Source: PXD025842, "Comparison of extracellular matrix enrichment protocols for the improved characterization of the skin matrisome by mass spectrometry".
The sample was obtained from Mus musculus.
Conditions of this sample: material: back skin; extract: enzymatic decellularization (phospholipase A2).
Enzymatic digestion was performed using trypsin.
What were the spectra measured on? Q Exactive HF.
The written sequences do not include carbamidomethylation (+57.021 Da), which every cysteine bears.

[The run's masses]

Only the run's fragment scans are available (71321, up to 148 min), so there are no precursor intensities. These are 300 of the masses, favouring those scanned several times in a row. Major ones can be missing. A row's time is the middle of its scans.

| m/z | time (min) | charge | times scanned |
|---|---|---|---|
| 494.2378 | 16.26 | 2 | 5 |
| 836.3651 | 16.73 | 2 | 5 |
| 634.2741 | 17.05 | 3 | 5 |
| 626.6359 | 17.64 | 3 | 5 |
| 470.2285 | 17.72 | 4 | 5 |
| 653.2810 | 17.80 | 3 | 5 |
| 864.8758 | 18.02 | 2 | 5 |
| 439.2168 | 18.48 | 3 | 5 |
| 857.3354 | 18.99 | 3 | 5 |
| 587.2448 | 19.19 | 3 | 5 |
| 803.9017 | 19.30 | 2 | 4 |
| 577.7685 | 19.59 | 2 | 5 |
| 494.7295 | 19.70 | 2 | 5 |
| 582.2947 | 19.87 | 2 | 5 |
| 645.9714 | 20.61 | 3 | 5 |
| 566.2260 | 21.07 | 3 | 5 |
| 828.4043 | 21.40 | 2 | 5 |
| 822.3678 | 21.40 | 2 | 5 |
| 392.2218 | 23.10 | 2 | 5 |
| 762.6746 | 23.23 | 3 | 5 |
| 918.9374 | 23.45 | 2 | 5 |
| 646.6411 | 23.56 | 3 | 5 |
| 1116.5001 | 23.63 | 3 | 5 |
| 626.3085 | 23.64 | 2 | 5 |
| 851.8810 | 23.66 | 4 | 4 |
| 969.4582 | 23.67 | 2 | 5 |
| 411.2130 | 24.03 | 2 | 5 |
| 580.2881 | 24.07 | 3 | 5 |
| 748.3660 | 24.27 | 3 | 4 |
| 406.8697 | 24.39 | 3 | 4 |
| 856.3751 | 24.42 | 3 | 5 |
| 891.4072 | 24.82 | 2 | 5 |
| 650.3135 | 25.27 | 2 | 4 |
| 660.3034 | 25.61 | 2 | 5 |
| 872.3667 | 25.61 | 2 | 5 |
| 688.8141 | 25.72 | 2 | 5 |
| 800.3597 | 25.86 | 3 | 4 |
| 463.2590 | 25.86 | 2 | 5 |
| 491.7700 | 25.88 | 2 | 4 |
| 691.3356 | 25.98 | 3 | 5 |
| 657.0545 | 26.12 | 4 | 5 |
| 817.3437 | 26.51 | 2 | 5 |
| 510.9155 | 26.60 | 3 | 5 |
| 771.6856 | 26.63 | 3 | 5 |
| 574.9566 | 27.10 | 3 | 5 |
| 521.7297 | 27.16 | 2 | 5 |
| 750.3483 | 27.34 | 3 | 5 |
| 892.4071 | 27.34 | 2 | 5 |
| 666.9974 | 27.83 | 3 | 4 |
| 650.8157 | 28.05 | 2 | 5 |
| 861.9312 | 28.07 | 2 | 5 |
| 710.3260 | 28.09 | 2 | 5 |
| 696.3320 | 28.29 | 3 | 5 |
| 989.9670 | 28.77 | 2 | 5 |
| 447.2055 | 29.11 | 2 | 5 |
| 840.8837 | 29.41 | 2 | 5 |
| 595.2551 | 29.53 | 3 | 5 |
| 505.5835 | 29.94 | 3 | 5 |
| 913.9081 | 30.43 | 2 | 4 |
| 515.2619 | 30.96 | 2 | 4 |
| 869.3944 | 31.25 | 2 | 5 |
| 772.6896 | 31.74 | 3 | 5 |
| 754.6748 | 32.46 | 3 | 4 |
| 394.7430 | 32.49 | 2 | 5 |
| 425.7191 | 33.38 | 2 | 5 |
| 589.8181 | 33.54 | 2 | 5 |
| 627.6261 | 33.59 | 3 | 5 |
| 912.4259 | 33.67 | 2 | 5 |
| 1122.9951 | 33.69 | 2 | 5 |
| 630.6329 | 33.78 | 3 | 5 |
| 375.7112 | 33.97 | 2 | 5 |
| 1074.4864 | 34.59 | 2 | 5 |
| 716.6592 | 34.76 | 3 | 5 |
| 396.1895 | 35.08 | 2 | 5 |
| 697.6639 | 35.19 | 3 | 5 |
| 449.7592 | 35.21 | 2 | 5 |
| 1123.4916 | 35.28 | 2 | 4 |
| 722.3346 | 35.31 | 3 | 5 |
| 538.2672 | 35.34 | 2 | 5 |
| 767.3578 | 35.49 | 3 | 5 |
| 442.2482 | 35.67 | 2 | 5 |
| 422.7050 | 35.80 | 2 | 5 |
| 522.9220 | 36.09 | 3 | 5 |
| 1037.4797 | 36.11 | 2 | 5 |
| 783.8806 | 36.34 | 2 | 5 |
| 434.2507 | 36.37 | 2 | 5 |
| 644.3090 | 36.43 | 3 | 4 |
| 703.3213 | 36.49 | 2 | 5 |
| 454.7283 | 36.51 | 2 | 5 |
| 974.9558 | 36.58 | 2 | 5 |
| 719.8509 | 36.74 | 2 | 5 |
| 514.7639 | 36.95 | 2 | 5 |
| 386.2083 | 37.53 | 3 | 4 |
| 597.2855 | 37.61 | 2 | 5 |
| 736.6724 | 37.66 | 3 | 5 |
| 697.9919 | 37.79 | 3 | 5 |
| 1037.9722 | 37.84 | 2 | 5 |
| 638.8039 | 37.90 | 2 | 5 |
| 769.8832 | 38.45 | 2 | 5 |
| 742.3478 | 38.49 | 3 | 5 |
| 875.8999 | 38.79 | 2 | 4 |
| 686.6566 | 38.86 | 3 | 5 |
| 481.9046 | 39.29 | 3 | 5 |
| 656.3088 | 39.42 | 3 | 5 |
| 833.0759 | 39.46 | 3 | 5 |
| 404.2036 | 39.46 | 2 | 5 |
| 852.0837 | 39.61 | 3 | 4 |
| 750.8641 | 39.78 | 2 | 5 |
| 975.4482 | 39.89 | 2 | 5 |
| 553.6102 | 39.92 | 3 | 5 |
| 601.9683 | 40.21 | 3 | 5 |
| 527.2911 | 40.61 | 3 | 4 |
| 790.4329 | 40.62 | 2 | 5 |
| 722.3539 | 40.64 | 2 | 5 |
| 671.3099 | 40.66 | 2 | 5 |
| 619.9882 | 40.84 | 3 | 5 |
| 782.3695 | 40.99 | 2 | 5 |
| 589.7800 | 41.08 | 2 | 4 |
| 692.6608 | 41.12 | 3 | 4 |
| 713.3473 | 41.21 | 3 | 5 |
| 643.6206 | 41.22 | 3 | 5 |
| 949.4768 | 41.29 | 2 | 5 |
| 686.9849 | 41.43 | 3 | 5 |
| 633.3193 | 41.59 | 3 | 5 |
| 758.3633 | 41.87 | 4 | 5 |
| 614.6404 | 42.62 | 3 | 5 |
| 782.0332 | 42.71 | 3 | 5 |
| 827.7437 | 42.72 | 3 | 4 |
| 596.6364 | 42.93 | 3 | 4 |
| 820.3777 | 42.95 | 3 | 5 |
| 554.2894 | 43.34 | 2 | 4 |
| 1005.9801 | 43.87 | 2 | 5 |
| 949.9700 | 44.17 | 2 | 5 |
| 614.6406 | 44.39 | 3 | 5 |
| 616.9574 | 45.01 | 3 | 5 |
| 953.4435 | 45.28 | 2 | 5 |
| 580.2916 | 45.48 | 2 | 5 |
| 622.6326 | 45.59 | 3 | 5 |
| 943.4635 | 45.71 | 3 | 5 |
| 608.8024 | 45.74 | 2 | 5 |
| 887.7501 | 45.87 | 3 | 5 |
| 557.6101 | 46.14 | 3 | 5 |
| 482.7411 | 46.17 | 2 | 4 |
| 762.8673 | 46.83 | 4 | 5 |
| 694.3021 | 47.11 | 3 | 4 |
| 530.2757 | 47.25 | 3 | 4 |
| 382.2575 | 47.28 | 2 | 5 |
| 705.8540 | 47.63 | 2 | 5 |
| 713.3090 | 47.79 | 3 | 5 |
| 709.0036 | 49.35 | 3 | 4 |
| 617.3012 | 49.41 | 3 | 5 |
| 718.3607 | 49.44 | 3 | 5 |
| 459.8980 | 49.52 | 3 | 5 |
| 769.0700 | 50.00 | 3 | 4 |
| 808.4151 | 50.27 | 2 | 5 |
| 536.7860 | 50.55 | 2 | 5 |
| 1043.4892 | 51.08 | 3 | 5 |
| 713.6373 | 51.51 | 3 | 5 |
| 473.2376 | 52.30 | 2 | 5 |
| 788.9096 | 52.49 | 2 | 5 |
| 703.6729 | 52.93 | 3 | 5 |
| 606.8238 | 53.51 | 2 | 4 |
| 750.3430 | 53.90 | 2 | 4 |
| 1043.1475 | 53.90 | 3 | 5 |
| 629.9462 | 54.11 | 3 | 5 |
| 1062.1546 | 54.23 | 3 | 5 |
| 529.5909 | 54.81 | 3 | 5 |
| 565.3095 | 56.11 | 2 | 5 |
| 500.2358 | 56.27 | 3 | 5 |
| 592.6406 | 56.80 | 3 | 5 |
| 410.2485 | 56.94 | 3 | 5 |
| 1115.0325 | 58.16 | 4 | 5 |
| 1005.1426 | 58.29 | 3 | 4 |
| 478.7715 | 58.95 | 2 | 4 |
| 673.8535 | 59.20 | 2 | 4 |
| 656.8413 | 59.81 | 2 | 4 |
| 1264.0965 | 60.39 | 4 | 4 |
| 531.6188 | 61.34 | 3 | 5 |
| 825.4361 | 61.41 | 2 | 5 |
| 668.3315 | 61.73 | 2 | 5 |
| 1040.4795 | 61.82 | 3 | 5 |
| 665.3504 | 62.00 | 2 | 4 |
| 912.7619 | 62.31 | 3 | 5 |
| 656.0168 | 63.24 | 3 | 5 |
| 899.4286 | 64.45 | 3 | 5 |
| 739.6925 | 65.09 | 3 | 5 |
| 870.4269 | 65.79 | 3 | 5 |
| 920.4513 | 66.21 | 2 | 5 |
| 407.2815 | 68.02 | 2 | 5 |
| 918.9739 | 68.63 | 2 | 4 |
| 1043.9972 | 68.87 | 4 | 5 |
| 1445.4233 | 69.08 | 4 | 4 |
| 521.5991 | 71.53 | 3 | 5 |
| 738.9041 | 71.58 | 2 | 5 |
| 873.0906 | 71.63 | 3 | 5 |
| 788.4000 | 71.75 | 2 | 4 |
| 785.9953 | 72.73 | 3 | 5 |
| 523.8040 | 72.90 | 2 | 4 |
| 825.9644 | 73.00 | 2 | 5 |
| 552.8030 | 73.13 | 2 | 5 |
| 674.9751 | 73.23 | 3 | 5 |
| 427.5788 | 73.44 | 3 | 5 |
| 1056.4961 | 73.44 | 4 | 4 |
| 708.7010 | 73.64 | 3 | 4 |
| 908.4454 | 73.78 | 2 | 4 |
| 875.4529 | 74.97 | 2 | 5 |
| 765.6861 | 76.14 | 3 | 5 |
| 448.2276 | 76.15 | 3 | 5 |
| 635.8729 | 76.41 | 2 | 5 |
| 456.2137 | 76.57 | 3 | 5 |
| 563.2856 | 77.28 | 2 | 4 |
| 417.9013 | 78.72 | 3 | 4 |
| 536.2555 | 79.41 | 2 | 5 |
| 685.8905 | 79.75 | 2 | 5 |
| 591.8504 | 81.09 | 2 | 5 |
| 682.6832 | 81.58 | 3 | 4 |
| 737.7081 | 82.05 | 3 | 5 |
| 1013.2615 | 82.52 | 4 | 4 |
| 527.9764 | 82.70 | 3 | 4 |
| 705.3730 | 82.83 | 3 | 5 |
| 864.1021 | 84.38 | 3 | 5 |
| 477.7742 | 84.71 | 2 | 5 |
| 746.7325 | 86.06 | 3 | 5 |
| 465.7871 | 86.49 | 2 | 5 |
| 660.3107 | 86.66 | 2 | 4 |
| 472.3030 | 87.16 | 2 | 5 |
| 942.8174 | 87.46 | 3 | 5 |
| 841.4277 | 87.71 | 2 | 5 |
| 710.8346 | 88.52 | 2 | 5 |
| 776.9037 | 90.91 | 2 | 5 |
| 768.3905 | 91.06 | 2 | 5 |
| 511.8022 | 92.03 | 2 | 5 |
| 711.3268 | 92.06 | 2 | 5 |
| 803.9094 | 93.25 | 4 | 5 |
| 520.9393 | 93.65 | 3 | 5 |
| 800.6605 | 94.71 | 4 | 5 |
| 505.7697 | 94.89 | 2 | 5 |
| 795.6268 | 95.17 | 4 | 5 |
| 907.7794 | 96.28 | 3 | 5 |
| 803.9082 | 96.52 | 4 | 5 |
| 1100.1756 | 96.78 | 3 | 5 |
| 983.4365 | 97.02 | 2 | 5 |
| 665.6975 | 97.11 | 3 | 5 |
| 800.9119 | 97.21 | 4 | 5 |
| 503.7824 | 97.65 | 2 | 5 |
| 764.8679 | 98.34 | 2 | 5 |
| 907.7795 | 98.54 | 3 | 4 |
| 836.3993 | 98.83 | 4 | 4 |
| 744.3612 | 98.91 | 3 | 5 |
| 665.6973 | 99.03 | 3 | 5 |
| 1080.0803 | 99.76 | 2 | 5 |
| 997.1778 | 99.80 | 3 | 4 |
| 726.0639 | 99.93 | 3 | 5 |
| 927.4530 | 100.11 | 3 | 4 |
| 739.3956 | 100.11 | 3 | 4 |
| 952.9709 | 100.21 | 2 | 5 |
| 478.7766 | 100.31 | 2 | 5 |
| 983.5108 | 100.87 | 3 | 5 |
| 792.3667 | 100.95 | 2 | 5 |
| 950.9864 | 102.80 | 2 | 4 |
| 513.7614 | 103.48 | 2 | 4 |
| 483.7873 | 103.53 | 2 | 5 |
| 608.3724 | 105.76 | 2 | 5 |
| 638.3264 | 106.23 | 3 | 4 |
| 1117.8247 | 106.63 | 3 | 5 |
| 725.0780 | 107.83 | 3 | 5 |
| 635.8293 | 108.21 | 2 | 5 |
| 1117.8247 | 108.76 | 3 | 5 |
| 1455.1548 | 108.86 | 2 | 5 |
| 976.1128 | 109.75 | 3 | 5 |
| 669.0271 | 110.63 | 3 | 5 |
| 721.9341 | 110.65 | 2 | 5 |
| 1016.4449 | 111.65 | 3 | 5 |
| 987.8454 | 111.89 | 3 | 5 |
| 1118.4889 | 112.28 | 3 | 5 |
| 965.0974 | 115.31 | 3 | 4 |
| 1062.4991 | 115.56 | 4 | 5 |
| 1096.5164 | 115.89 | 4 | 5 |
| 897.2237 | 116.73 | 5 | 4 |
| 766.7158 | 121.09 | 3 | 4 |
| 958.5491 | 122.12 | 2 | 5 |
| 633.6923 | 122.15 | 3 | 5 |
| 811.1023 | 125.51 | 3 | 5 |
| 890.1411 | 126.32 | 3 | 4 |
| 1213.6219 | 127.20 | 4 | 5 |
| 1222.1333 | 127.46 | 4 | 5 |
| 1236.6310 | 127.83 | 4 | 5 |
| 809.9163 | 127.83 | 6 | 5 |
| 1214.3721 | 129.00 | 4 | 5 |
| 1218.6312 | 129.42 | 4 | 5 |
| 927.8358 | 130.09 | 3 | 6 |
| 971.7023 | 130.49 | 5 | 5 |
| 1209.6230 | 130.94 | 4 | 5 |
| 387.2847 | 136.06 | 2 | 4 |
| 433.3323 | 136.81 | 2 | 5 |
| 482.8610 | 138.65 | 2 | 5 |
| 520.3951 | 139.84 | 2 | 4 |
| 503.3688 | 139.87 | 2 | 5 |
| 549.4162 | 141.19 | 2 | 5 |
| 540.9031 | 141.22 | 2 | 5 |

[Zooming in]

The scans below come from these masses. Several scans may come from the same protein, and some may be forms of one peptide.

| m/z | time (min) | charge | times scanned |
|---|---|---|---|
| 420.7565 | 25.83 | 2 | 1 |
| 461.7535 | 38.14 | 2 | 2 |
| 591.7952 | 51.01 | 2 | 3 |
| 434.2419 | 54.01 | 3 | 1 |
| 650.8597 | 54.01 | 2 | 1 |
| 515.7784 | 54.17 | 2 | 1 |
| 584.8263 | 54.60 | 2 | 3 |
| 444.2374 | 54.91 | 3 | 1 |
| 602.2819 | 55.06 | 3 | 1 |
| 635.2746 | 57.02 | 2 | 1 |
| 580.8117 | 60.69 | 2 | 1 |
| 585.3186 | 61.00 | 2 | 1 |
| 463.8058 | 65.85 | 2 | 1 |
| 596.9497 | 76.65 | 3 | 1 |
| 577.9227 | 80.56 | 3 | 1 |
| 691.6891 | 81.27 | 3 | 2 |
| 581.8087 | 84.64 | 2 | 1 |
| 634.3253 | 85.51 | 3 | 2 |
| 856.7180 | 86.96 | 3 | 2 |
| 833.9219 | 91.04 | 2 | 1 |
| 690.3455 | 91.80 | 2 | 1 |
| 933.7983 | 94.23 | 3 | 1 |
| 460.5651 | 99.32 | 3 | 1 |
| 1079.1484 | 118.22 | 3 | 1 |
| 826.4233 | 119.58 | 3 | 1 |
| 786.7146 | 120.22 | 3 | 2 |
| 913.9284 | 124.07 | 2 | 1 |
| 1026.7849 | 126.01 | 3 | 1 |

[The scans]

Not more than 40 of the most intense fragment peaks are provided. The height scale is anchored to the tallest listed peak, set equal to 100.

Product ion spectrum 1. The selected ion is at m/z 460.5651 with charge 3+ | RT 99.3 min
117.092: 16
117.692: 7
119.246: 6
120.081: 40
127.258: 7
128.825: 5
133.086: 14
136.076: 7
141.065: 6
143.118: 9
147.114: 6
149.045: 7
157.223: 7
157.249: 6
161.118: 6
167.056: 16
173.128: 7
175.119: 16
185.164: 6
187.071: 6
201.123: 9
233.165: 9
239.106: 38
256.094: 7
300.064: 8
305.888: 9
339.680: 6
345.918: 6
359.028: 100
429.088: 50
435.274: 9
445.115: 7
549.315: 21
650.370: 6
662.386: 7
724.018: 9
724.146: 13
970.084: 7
Annotated peaks: 175.12 y1; 435.27 y3; 549.32 y4; 662.39 y5; 187.07 b2; 256.09 b3-H2O; 120.08 immonium F
Rank 1: ADSLTDDINFLR
Confidence in the match: 90%

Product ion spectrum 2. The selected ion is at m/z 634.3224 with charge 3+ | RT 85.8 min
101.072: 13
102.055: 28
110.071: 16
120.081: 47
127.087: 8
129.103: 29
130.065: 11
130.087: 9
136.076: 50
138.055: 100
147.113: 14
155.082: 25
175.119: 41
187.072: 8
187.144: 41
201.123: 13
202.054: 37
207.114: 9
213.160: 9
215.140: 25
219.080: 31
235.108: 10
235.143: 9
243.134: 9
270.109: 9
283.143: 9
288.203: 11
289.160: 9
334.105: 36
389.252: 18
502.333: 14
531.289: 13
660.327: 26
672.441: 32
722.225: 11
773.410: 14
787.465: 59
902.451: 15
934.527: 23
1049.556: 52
Annotated peaks: 175.12 y1; 289.16 y2; 531.29 y4; 660.33 y5; 773.41 y6; 902.45 y7; 215.14 b2; 187.14 a2; 101.07 immonium Q; 102.06 immonium E
Rank 1: TLAGENQTALEIEELNR
Confidence in the match: 90%

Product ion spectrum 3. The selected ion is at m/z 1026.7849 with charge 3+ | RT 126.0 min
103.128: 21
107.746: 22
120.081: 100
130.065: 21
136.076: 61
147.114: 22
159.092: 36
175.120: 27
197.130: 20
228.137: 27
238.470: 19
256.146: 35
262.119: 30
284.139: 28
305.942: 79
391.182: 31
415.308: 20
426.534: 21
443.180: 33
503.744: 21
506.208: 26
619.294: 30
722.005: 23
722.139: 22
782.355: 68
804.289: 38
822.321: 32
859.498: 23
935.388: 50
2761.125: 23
Annotated peaks: 147.11 y1; 391.18 y3; 506.21 y4; 619.29 y5; 782.36 y6; 443.18 b4; 822.32 b7; 935.39 b8; 804.29 b7-H2O; 256.15 int. PW-CO; 262.12 int. FN; 284.14 int. PW; 120.08 immonium F; 136.08 immonium Y; 159.09 immonium W
Rank 1: DPETDTYILFNPWCEEDAVYLDDEK picked at isotope +1
Confidence in the match: 90%

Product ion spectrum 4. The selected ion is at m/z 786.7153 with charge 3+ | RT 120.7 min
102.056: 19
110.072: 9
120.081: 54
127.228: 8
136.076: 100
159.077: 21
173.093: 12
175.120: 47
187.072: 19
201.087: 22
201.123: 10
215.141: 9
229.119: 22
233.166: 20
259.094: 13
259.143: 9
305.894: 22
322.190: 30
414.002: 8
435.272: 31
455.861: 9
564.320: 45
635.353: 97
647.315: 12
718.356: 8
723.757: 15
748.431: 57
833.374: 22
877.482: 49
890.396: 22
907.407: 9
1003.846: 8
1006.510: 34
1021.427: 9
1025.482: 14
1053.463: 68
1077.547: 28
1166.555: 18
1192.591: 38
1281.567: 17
Annotated peaks: 175.12 y1; 322.19 y2; 435.27 y3; 564.32 y4; 635.35 y5; 748.43 y6; 877.48 y7; 1006.51 y8; 1077.55 y9; 1192.59 y10; 647.32 b5; 718.36 b6; 833.37 b7; 890.40 b8; 1053.46 b9; 1166.56 b10; 1281.57 b11; 233.17 a2; 159.08 int. N[+0.9840]A-CO; 173.09 int. AE-CO; 187.07 int. N[+0.9840]A; 201.09 int. AE; 201.12 int. ID-CO; 229.12 int. ID; 259.09 int. EE; 102.06 immonium E; 120.08 immonium F; 136.08 immonium Y
Rank 1: IFDRN[+0.9840]ADGYIDAEELAEIFR
Confidence in the match: 95%

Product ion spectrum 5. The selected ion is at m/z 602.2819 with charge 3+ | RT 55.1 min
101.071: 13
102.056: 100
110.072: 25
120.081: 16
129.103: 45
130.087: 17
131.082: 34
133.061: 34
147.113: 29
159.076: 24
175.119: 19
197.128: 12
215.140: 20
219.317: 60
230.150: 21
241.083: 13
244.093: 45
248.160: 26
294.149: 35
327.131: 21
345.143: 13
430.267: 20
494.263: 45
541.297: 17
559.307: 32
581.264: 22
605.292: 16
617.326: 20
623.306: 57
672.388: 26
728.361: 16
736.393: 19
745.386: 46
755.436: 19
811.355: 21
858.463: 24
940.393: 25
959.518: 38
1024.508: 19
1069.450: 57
Annotated peaks: 147.11 y1; 294.15 y2; 494.26 y4; 623.31 y5; 736.39 y6; 159.08 b2; 345.14 b4; 581.26 b6; 811.36 b8; 940.39 b9; 1069.45 b10; 129.10 y1-H2O; 130.09 y1-NH3; 230.15 y2-CH4SO; 430.27 y4-CH4SO; 559.31 y5-CH4SO; 605.29 y5-H2O; 672.39 y6-CH4SO; 327.13 b4-H2O; 131.08 a2; 102.06 immonium E; 110.07 immonium H
Rank 1: ASGEHVTEEEIESLM[+15.9949]K
Confidence in the match: 99%

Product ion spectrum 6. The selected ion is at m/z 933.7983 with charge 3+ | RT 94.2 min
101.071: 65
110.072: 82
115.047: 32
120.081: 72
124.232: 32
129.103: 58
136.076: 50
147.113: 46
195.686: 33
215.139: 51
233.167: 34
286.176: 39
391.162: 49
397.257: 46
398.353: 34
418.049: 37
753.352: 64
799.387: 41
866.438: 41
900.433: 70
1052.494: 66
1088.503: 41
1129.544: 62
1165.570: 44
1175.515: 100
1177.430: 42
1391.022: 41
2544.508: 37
Annotated peaks: 147.11 y1; 397.26 y3; 799.39 y7; 900.43 y8; 1129.54 y10; 753.35 b7; 866.44 b8; 1052.49 b10; 1165.57 b11; 129.10 y1-H2O; 215.14 int. LT; 391.16 int. QFN[+0.9840]; 101.07 immonium Q; 110.07 immonium H; 120.08 immonium F
Rank 1: GDTHTQILEGLQFN[+0.9840]LTQTSEADIHK picked at isotope +2
Confidence in the match: 55%
Alternative assignments: GDTHTQILEGLQFNLTQTSEADIHK picked at isotope +3 (20%); GDTHTQILEGLQ[+0.9840]FNLTQTSEADIHK picked at isotope +2 (10%)
Deamidation and a 13C precursor both add about 1 Da.

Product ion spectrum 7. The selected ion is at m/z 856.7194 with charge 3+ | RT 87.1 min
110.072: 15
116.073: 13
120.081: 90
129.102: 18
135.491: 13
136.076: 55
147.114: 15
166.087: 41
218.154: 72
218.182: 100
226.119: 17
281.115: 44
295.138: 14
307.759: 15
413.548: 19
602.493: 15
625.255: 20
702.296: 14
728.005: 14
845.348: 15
Annotated peaks: no assignments
Rank 1: unassigned

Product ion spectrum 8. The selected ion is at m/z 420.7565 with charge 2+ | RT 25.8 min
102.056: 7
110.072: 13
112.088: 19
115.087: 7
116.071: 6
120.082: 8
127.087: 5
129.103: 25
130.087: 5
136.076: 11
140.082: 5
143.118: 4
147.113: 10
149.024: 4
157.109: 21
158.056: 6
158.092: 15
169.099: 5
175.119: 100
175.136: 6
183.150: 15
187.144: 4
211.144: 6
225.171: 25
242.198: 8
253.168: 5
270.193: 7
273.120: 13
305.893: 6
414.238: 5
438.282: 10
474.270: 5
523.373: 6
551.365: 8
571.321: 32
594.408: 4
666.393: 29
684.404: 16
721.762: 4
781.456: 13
Annotated peaks: 175.12 y1; 474.27 y4; 571.32 y5; 684.40 y6; 270.19 b2; 551.37 b5; 666.39 b6; 157.11 y1-H2O; 158.09 y1-NH3; 273.12 y2-NH3; 253.17 b2-NH3; 242.20 a2; 523.37 a5; 183.15 int. LP-CO; 211.14 int. LP; 112.09 immonium R-NH3
Rank 1: RLPLADR
Confidence in the match: 99%

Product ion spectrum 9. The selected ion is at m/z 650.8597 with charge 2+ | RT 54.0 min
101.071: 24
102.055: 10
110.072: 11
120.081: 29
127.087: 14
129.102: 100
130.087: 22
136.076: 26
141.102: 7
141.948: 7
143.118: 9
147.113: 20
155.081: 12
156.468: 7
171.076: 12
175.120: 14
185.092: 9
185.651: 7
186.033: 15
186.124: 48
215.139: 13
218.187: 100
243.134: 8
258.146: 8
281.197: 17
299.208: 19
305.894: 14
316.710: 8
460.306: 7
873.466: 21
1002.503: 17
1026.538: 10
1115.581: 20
Annotated peaks: 147.11 y1; 873.47 y8; 1002.50 y9; 1115.58 y10; 186.12 b2; 299.21 b3; 1026.54 b10; 129.10 y1-H2O; 130.09 y1-NH3; 258.15 y2-NH3; 281.20 b3-H2O; 101.07 immonium Q; 102.06 immonium E
Rank 1: GKLEGLEDALQK
Confidence in the match: 90%

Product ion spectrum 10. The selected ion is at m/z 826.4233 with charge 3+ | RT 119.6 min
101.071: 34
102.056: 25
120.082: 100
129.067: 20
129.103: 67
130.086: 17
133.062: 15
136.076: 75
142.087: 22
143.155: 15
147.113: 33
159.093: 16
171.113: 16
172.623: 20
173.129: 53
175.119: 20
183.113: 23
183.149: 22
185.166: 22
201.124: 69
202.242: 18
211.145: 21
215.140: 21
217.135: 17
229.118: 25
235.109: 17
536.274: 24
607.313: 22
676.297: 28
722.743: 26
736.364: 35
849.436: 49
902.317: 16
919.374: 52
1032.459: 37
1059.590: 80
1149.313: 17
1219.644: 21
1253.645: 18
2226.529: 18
Annotated peaks: no assignments
Rank 1: not identified

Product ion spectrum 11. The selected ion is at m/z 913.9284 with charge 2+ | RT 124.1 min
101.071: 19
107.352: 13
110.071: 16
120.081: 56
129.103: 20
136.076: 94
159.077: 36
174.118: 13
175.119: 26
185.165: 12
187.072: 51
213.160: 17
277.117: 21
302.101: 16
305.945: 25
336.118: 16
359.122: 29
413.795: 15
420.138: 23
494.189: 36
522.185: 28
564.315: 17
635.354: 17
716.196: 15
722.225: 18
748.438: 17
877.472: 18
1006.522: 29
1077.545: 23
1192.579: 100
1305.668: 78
Compared with scan 4, the neutral mass is about 531.28 Da lighter. Shared peaks include scan 4's y1, y4, y5, y6, y7, y8, y9 and y10. Shifted by that mass: that scan's b6 to 187.07 (b2 here), b7 to 302.10 (b3 here), b8 to 359.12 (b4 here), b9 to 522.19 (b5 here).
Annotated peaks: 175.12 y1; 564.32 y4; 635.35 y5; 748.44 y6; 877.47 y7; 1006.52 y8; 1077.55 y9; 1192.58 y10; 1305.67 y11; 187.07 b2; 302.10 b3; 359.12 b4; 522.19 b5; 159.08 a2; 494.19 a5; 336.12 int. DGY; 120.08 immonium F; 136.08 immonium Y
Rank 1: N[+0.9840]ADGYIDAEELAEIFR
Confidence in the match: 98%

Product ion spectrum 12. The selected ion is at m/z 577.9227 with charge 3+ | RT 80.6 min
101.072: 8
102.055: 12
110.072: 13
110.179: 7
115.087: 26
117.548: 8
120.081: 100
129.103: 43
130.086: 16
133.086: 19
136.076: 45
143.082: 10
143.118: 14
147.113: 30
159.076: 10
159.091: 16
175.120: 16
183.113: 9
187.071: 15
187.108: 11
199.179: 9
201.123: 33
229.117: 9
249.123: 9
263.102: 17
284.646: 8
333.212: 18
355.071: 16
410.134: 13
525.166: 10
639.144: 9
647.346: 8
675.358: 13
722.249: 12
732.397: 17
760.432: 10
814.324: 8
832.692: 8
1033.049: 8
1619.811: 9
Annotated peaks: 147.11 y1; 333.21 y3; 675.36 y7; 732.40 y8; 143.08 b2; 814.32 b7; 129.10 y1-H2O; 130.09 y1-NH3; 115.09 a2; 525.17 int. DM[+15.9949]FD; 120.08 immonium F
Rank 1: AAFDM[+15.9949]FDADGGGDISVK
Confidence in the match: 90%

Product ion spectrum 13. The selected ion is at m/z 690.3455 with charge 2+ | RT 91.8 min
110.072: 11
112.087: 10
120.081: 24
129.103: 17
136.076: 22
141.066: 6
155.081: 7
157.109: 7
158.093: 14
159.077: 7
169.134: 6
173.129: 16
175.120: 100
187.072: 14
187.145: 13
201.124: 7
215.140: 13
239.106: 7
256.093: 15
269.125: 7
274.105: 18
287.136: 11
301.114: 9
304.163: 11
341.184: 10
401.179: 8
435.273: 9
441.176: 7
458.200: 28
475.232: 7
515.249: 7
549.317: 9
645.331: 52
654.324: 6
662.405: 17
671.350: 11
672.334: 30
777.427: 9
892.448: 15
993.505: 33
Same neutral mass as scan 1, at another charge, but 8 min earlier. Recurring here: scan 1's b2, y1, y3 and y4.
Annotated peaks: 175.12 y1; 435.27 y3; 549.32 y4; 662.41 y5; 777.43 y6; 892.45 y7; 993.51 y8; 187.07 b2; 274.11 b3; 157.11 y1-H2O; 158.09 y1-NH3; 256.09 b3-H2O; 159.08 a2; 173.13 int. SL-CO; 187.15 int. LT-CO; 201.12 int. SL; 215.14 int. LT; 112.09 immonium R-NH3; 120.08 immonium F
Rank 1: ADSLTDDINFLR
Confidence in the match: 99%

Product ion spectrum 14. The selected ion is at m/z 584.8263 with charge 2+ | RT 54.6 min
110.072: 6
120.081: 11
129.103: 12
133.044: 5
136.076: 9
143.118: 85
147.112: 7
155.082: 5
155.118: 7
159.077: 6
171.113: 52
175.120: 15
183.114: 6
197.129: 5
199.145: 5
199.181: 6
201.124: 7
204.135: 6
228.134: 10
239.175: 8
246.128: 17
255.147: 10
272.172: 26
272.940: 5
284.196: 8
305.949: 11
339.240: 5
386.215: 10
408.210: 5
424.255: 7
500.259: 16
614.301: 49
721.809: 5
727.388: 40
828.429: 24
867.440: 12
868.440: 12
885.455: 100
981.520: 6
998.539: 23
Annotated peaks: 175.12 y1; 272.17 y2; 386.22 y3; 500.26 y4; 614.30 y5; 727.39 y6; 828.43 y7; 885.46 y8; 998.54 y9; 171.11 b2; 284.20 b3; 255.15 y2-NH3; 867.44 y8-H2O; 981.52 y9-NH3; 424.26 b5-H2O; 143.12 a2; 159.08 int. GT; 228.13 int. LN; 868.44 y8-H2O iso1
Rank 1: GLLGTLNNNPR
Confidence in the match: 99%

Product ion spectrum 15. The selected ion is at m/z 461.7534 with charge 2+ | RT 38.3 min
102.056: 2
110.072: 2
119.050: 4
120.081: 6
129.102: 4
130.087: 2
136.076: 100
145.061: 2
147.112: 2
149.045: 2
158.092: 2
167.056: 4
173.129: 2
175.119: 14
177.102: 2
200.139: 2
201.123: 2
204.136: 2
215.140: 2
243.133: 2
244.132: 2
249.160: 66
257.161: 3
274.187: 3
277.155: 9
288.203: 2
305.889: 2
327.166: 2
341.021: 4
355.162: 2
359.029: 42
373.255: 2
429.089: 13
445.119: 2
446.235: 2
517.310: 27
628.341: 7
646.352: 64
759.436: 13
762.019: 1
Annotated peaks: 175.12 y1; 274.19 y2; 373.26 y3; 517.31 y5; 646.35 y6; 759.44 y7; 277.16 b2; 158.09 y1-NH3; 257.16 y2-NH3; 628.34 y6-H2O; 249.16 a2; 145.06 int. GS; 215.14 int. LE-CO; 243.13 int. LE; 102.06 immonium E; 136.08 immonium Y
Rank 1: YLEGSVVR
Confidence in the match: 99%

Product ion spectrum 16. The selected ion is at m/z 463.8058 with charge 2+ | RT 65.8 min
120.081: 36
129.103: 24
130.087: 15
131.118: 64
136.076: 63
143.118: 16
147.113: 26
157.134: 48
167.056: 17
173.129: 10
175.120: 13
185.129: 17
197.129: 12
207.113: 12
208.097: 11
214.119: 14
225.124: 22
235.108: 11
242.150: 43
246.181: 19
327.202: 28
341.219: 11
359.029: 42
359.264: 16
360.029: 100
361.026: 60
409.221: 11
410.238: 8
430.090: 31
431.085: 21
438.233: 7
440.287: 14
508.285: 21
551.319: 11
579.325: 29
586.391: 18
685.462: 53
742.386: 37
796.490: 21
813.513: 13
Annotated peaks: 147.11 y1; 246.18 y2; 359.26 y3; 586.39 y5; 685.46 y6; 813.51 y7; 242.15 b2; 341.22 b3; 129.10 y1-H2O; 130.09 y1-NH3; 796.49 y7-NH3; 225.12 b2-NH3; 438.23 b4-NH3; 551.32 b5-NH3; 327.20 int. VNI; 440.29 int. VNIL
Rank 1: LQVNILVK
Confidence in the match: 90%

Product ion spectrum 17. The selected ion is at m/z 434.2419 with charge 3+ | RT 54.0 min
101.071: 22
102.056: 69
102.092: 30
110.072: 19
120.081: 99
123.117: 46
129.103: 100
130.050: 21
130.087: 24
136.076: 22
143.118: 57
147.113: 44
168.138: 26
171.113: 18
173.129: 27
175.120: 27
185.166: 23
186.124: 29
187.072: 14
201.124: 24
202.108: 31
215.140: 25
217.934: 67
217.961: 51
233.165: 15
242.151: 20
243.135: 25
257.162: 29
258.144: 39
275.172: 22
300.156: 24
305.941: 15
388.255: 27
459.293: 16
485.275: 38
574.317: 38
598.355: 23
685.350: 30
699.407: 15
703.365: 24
Annotated peaks: 147.11 y1; 275.17 y2; 388.26 y3; 459.29 y4; 574.32 y5; 703.37 y6; 186.12 b2; 485.28 b5; 243.14 b5(2+); 598.36 b6; 129.10 y1-H2O; 130.09 y1-NH3; 257.16 y2-H2O; 258.14 y2-NH3; 685.35 y6-H2O; 300.16 int. LEG; 101.07 immonium Q; 102.06 immonium E
Rank 1: GKLEGLEDALQK
Confidence in the match: 99%

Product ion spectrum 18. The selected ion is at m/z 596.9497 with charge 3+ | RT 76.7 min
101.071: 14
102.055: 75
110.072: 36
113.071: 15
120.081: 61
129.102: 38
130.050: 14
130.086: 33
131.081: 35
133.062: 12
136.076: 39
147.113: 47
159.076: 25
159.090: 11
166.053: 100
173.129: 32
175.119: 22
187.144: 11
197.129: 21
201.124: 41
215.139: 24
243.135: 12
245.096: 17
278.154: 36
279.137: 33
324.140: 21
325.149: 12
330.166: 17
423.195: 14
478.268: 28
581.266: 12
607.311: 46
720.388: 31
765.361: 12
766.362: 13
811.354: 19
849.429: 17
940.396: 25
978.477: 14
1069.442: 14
Relative to scan 5, the neutral mass is about 16.00 Da lighter. Recurring here: that scan's b2, b6, b8, b9, b10 and y1. Shifted by that mass: scan 5's y2 to 278.15, y4 to 478.27, y5 to 607.31, y6 to 720.39.
Annotated peaks: 147.11 y1; 278.15 y2; 478.27 y4; 607.31 y5; 720.39 y6; 849.43 y7; 978.48 y8; 159.08 b2; 581.27 b6; 811.35 b8; 940.40 b9; 1069.44 b10; 129.10 y1-H2O; 130.09 y1-NH3; 131.08 a2; 330.17 int. VTE; 423.20 int. GEHV; 102.06 immonium E; 110.07 immonium H
Rank 1: ASGEHVTEEEIESLMK
Confidence in the match: 99%

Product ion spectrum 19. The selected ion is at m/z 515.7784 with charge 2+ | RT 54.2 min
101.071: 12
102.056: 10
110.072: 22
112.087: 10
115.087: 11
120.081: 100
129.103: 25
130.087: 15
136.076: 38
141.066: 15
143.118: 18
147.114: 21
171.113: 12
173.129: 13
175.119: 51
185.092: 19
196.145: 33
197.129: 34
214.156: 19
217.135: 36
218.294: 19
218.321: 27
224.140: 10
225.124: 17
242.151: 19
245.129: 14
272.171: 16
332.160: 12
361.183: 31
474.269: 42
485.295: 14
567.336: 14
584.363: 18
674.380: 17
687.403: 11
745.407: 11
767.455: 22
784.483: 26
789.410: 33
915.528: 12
Annotated peaks: 175.12 y1; 361.18 y3; 474.27 y4; 674.38 y6; 789.41 y7; 242.15 b2; 224.14 b2-H2O; 225.12 b2-NH3; 101.07 a1; 214.16 a2; 102.06 immonium E; 112.09 immonium R-NH3
Rank 1: QLDSIIGER
Confidence in the match: 75%
Alternative assignments: QLDSLLGER (25%)
I/L variants: identical fragment masses.

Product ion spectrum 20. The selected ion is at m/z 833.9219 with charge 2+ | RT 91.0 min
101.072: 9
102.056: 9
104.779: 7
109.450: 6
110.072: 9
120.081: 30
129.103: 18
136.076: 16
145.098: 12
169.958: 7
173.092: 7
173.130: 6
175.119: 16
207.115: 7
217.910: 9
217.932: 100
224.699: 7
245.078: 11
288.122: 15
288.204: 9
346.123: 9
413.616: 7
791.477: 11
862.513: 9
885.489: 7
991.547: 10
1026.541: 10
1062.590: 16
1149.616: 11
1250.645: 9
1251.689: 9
Annotated peaks: 175.12 y1; 288.20 y2; 791.48 y6; 862.51 y7; 991.55 y8; 1062.59 y9; 1149.62 y10; 173.09 b2; 288.12 b3; 145.10 a2; 346.12 int. N[+0.9840]ET; 102.06 immonium E; 136.08 immonium Y
Rank 1: TAN[+0.9840]ETSAEAYNLLLR
Confidence in the match: 90%

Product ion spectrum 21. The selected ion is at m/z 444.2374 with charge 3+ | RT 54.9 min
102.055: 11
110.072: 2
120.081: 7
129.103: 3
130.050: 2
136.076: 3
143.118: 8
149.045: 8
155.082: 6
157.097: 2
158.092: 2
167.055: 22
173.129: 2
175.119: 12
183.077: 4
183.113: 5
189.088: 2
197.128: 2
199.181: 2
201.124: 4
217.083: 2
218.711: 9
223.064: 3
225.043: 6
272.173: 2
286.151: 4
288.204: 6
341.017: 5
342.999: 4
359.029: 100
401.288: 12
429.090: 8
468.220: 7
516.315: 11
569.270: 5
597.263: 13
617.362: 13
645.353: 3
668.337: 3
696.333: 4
Annotated peaks: 175.12 y1; 288.20 y2; 401.29 y3; 516.32 y4; 617.36 y5; 158.09 y1-NH3; 183.08 b2-H2O; 468.22 b4-H2O; 597.26 b5-H2O; 696.33 b6-H2O; 102.06 a1
Rank 1: EAEREVTDLLR
Confidence in the match: 99%

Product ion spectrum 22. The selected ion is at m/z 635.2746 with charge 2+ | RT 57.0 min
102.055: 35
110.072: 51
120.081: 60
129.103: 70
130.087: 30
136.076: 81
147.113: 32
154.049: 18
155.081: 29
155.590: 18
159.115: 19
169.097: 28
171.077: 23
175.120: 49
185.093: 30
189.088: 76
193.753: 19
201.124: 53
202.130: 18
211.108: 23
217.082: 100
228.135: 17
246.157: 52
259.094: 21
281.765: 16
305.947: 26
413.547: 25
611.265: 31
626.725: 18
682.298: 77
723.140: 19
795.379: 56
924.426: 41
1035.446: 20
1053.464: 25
Annotated peaks: 175.12 y1; 611.27 y4; 682.30 y5; 795.38 y6; 924.43 y7; 1053.46 y8; 217.08 b2; 1035.45 y8-H2O; 189.09 a2; 259.09 int. EE; 102.06 immonium E; 120.08 immonium F
Rank 1: SEEELAECFR
Confidence in the match: 99%

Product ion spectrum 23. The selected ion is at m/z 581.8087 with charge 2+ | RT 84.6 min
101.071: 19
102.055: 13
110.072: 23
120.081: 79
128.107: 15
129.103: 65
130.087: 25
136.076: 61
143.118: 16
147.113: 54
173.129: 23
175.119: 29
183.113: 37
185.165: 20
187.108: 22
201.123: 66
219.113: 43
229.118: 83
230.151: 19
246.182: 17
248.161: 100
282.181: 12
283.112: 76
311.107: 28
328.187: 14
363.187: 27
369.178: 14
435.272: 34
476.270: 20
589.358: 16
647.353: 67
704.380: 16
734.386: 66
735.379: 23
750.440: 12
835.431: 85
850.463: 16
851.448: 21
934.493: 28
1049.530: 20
Annotated peaks: 175.12 y1; 435.27 y3; 647.35 y5; 734.39 y6; 835.43 y7; 934.49 y8; 1049.53 y9; 229.12 b2; 328.19 b3; 201.12 a2; 120.08 immonium F
Rank 1: LN[+0.9840]VTSPDLFR
Confidence in the match: 99%

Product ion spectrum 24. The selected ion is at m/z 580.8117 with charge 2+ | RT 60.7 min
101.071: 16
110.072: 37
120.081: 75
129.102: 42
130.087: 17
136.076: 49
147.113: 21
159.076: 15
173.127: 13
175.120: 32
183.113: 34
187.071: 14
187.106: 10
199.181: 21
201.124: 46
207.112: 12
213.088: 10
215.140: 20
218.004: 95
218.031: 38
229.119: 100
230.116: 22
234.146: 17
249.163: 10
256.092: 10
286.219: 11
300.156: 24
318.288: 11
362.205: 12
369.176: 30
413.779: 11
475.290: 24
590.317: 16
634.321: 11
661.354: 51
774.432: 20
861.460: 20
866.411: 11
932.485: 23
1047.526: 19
Annotated peaks: 147.11 y1; 234.15 y2; 362.21 y3; 475.29 y4; 590.32 y5; 661.35 y6; 774.43 y7; 861.46 y8; 1047.53 y10; 229.12 b2; 300.16 b3; 129.10 y1-H2O; 130.09 y1-NH3; 369.18 b4-H2O; 201.12 a2; 101.07 immonium Q
Rank 1: LN[+0.9840]ASIADLQSK
Confidence in the match: 99%

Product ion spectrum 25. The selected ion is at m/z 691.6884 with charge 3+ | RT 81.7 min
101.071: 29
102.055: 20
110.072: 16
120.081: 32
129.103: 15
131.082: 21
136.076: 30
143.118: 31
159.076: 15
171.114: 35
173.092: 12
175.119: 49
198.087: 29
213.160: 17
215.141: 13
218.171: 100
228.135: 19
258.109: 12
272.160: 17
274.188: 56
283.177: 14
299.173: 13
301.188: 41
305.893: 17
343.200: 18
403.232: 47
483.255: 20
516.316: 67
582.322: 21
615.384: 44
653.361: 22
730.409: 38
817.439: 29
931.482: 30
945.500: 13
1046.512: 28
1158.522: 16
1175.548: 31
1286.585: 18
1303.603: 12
Annotated peaks: 175.12 y1; 274.19 y2; 403.23 y3; 516.32 y4; 615.38 y5; 730.41 y6; 817.44 y7; 931.48 y8; 1046.51 y9; 1175.55 y10; 1303.60 y11; 159.08 b2; 1158.52 y10-NH3; 1286.59 y11-NH3; 198.09 b3-H2O; 483.26 b6-H2O; 582.32 b7-H2O; 653.36 b8-H2O; 131.08 a2; 143.12 int. GL-CO; 171.11 int. GL; 173.09 int. TA; 213.16 int. VI; 215.14 int. LT; 228.14 int. VQ; 258.11 int. QE; 272.16 int. TGL; 299.17 int. AVQ; 343.20 int. GLTA; 101.07 immonium Q; 102.06 immonium E
Rank 1: GTGLTAVAVQEDNSDVIEVR
Confidence in the match: 99%

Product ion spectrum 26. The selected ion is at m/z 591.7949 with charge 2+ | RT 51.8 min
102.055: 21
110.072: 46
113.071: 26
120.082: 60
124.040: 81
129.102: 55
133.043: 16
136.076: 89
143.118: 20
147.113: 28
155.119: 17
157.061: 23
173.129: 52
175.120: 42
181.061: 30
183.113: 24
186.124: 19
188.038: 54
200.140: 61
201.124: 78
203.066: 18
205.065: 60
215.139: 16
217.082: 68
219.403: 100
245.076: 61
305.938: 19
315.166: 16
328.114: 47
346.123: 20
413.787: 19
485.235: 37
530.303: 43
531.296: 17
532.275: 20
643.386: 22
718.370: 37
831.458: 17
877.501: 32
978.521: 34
Annotated peaks: 147.11 y1; 532.28 y5; 718.37 y7; 831.46 y8; 978.52 y9; 205.07 b2; 129.10 y1-H2O; 120.08 immonium F
Rank 1: GM[+15.9949]FLSVAAQDK
Confidence in the match: 99%

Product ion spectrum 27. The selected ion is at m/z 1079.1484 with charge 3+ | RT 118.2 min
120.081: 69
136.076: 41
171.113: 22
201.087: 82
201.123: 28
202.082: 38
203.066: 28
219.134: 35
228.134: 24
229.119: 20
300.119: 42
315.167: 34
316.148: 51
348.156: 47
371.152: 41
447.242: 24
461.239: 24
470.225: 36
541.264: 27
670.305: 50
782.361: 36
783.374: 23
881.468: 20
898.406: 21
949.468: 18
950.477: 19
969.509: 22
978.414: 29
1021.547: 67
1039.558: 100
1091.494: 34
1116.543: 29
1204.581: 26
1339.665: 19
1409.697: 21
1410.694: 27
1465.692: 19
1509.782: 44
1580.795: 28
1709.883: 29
Annotated peaks: 782.36 y6; 978.41 b8; 1091.49 b9; 1204.58 b10; 1465.69 b12; 120.08 immonium F; 136.08 immonium Y
Rank 1: RDPETDTYILFNPWCEEDAVYLDDEK picked at isotope +2
Confidence in the match: 60%
Alternative assignments: something else (40%)

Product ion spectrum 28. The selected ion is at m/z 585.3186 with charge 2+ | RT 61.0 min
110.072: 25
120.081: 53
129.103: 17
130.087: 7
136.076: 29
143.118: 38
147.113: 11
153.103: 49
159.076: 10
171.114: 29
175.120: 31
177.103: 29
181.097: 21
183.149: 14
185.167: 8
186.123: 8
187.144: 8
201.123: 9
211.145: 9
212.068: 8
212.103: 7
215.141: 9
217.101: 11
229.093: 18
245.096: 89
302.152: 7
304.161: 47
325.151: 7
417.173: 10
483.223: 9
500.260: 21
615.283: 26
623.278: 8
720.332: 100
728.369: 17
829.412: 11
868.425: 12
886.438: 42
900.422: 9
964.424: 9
Against scan 14, the neutral mass is about 0.98 Da heavier. Shared peaks include that scan's b2, y1 and y4. Moved by the same mass: that scan's y5 to 615.28, y6 to 728.37, y7 to 829.41, y8 to 886.44.
Annotated peaks: 175.12 y1; 500.26 y4; 615.28 y5; 728.37 y6; 829.41 y7; 886.44 y8; 171.11 b2; 483.22 y4-NH3; 868.43 y8-H2O; 153.10 b2-H2O; 143.12 a2
Rank 1: GLLGTLN[+0.9840]NNPR
Confidence in the match: 95%

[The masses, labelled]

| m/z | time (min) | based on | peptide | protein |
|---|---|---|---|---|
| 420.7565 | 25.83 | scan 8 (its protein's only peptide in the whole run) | RLPLADR | Exoc3l2 (rests on one peptide) |
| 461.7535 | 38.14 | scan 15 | YLEGSVVR | Susd2 |
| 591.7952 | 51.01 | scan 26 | GM[+15.9949]FLSVAAQDK | Susd2 |
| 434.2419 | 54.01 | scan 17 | GKLEGLEDALQK | Krt6a (or a close relative) |
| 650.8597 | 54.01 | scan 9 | GKLEGLEDALQK | Krt6a (or a close relative) |
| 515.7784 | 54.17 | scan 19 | QLDSIIGER (I or L uncertain) | Krt6a (or a close relative) |
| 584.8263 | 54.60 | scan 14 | GLLGTLNNNPR | Susd2 |
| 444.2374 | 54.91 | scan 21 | EAEREVTDLLR | Lamc1 |
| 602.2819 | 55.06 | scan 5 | ASGEHVTEEEIESLM[+15.9949]K | Tnnc2 |
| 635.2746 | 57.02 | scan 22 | SEEELAECFR | Tnnc2 |
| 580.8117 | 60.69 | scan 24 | LN[+0.9840]ASIADLQSK | Lama5 |
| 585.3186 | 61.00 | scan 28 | GLLGTLN[+0.9840]NNPR | Susd2 |
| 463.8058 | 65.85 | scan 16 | LQVNILVK | - |
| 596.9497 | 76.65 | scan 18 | ASGEHVTEEEIESLMK | Tnnc2 |
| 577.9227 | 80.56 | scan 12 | AAFDM[+15.9949]FDADGGGDISVK | Tnnc2 |
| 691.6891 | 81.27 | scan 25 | GTGLTAVAVQEDNSDVIEVR | Susd2 |
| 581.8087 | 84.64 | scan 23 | LN[+0.9840]VTSPDLFR | Lama5 |
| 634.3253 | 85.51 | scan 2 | TLAGENQTALEIEELNR | Lamc1 |
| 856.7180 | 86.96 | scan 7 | unknown | - |
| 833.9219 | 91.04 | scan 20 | TAN[+0.9840]ETSAEAYNLLLR | Lamc1 |
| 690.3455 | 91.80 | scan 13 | ADSLTDDINFLR | Krt6a (or a close relative) |
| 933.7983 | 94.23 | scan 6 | GDTHTQILEGLQFN[+0.9840]LTQTSEADIHK picked at isotope +2 (uncertain) | Serpina1b (or a close relative) |
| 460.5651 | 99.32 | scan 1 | ADSLTDDINFLR | Krt6a (or a close relative) |
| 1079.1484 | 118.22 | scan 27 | RDPETDTYILFNPWCEEDAVYLDDEK picked at isotope +2 (uncertain) | F13a1, if the peptide is right |
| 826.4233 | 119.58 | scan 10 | unknown | - |
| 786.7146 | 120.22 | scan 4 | IFDRN[+0.9840]ADGYIDAEELAEIFR | Tnnc2 |
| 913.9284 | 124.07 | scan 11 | N[+0.9840]ADGYIDAEELAEIFR | Tnnc2 |
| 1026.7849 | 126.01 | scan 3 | DPETDTYILFNPWCEEDAVYLDDEK picked at isotope +1 | F13a1 |

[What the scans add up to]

- Scans 1, 9, 13, 17 and 19: 3 peptides of Keratin, type II cytoskeletal 6A (Krt6a, P50446). These scans cover residues 213-221, 277-288 and 414-425 of its 553 residues. 2 of the peptides could also come from a close relative.
- Scans 2, 20 and 21: 3 peptides of Laminin subunit gamma-1 (Lamc1, P02468). These scans cover residues 1075-1085 and 1201-1232 of its 1607 residues.
- Scans 4, 5, 11, 12, 18 and 22: 5 peptides of Troponin C, skeletal muscle (Tnnc2, P20801). These scans cover residues 22-38 and 92-137 of its 160 residues.
- Scans 14, 15, 25, 26 and 28: 4 peptides of Sushi domain-containing protein 2 (Susd2, Q9DBX3). These scans cover residues 497-516, 545-555, 591-601 and 738-745 of its 820 residues.
- Scans 23 and 24: 2 peptides of Laminin subunit alpha-5 (Lama5, Q61001). These scans cover residues 925-934 and 2210-2220 of its 3718 residues.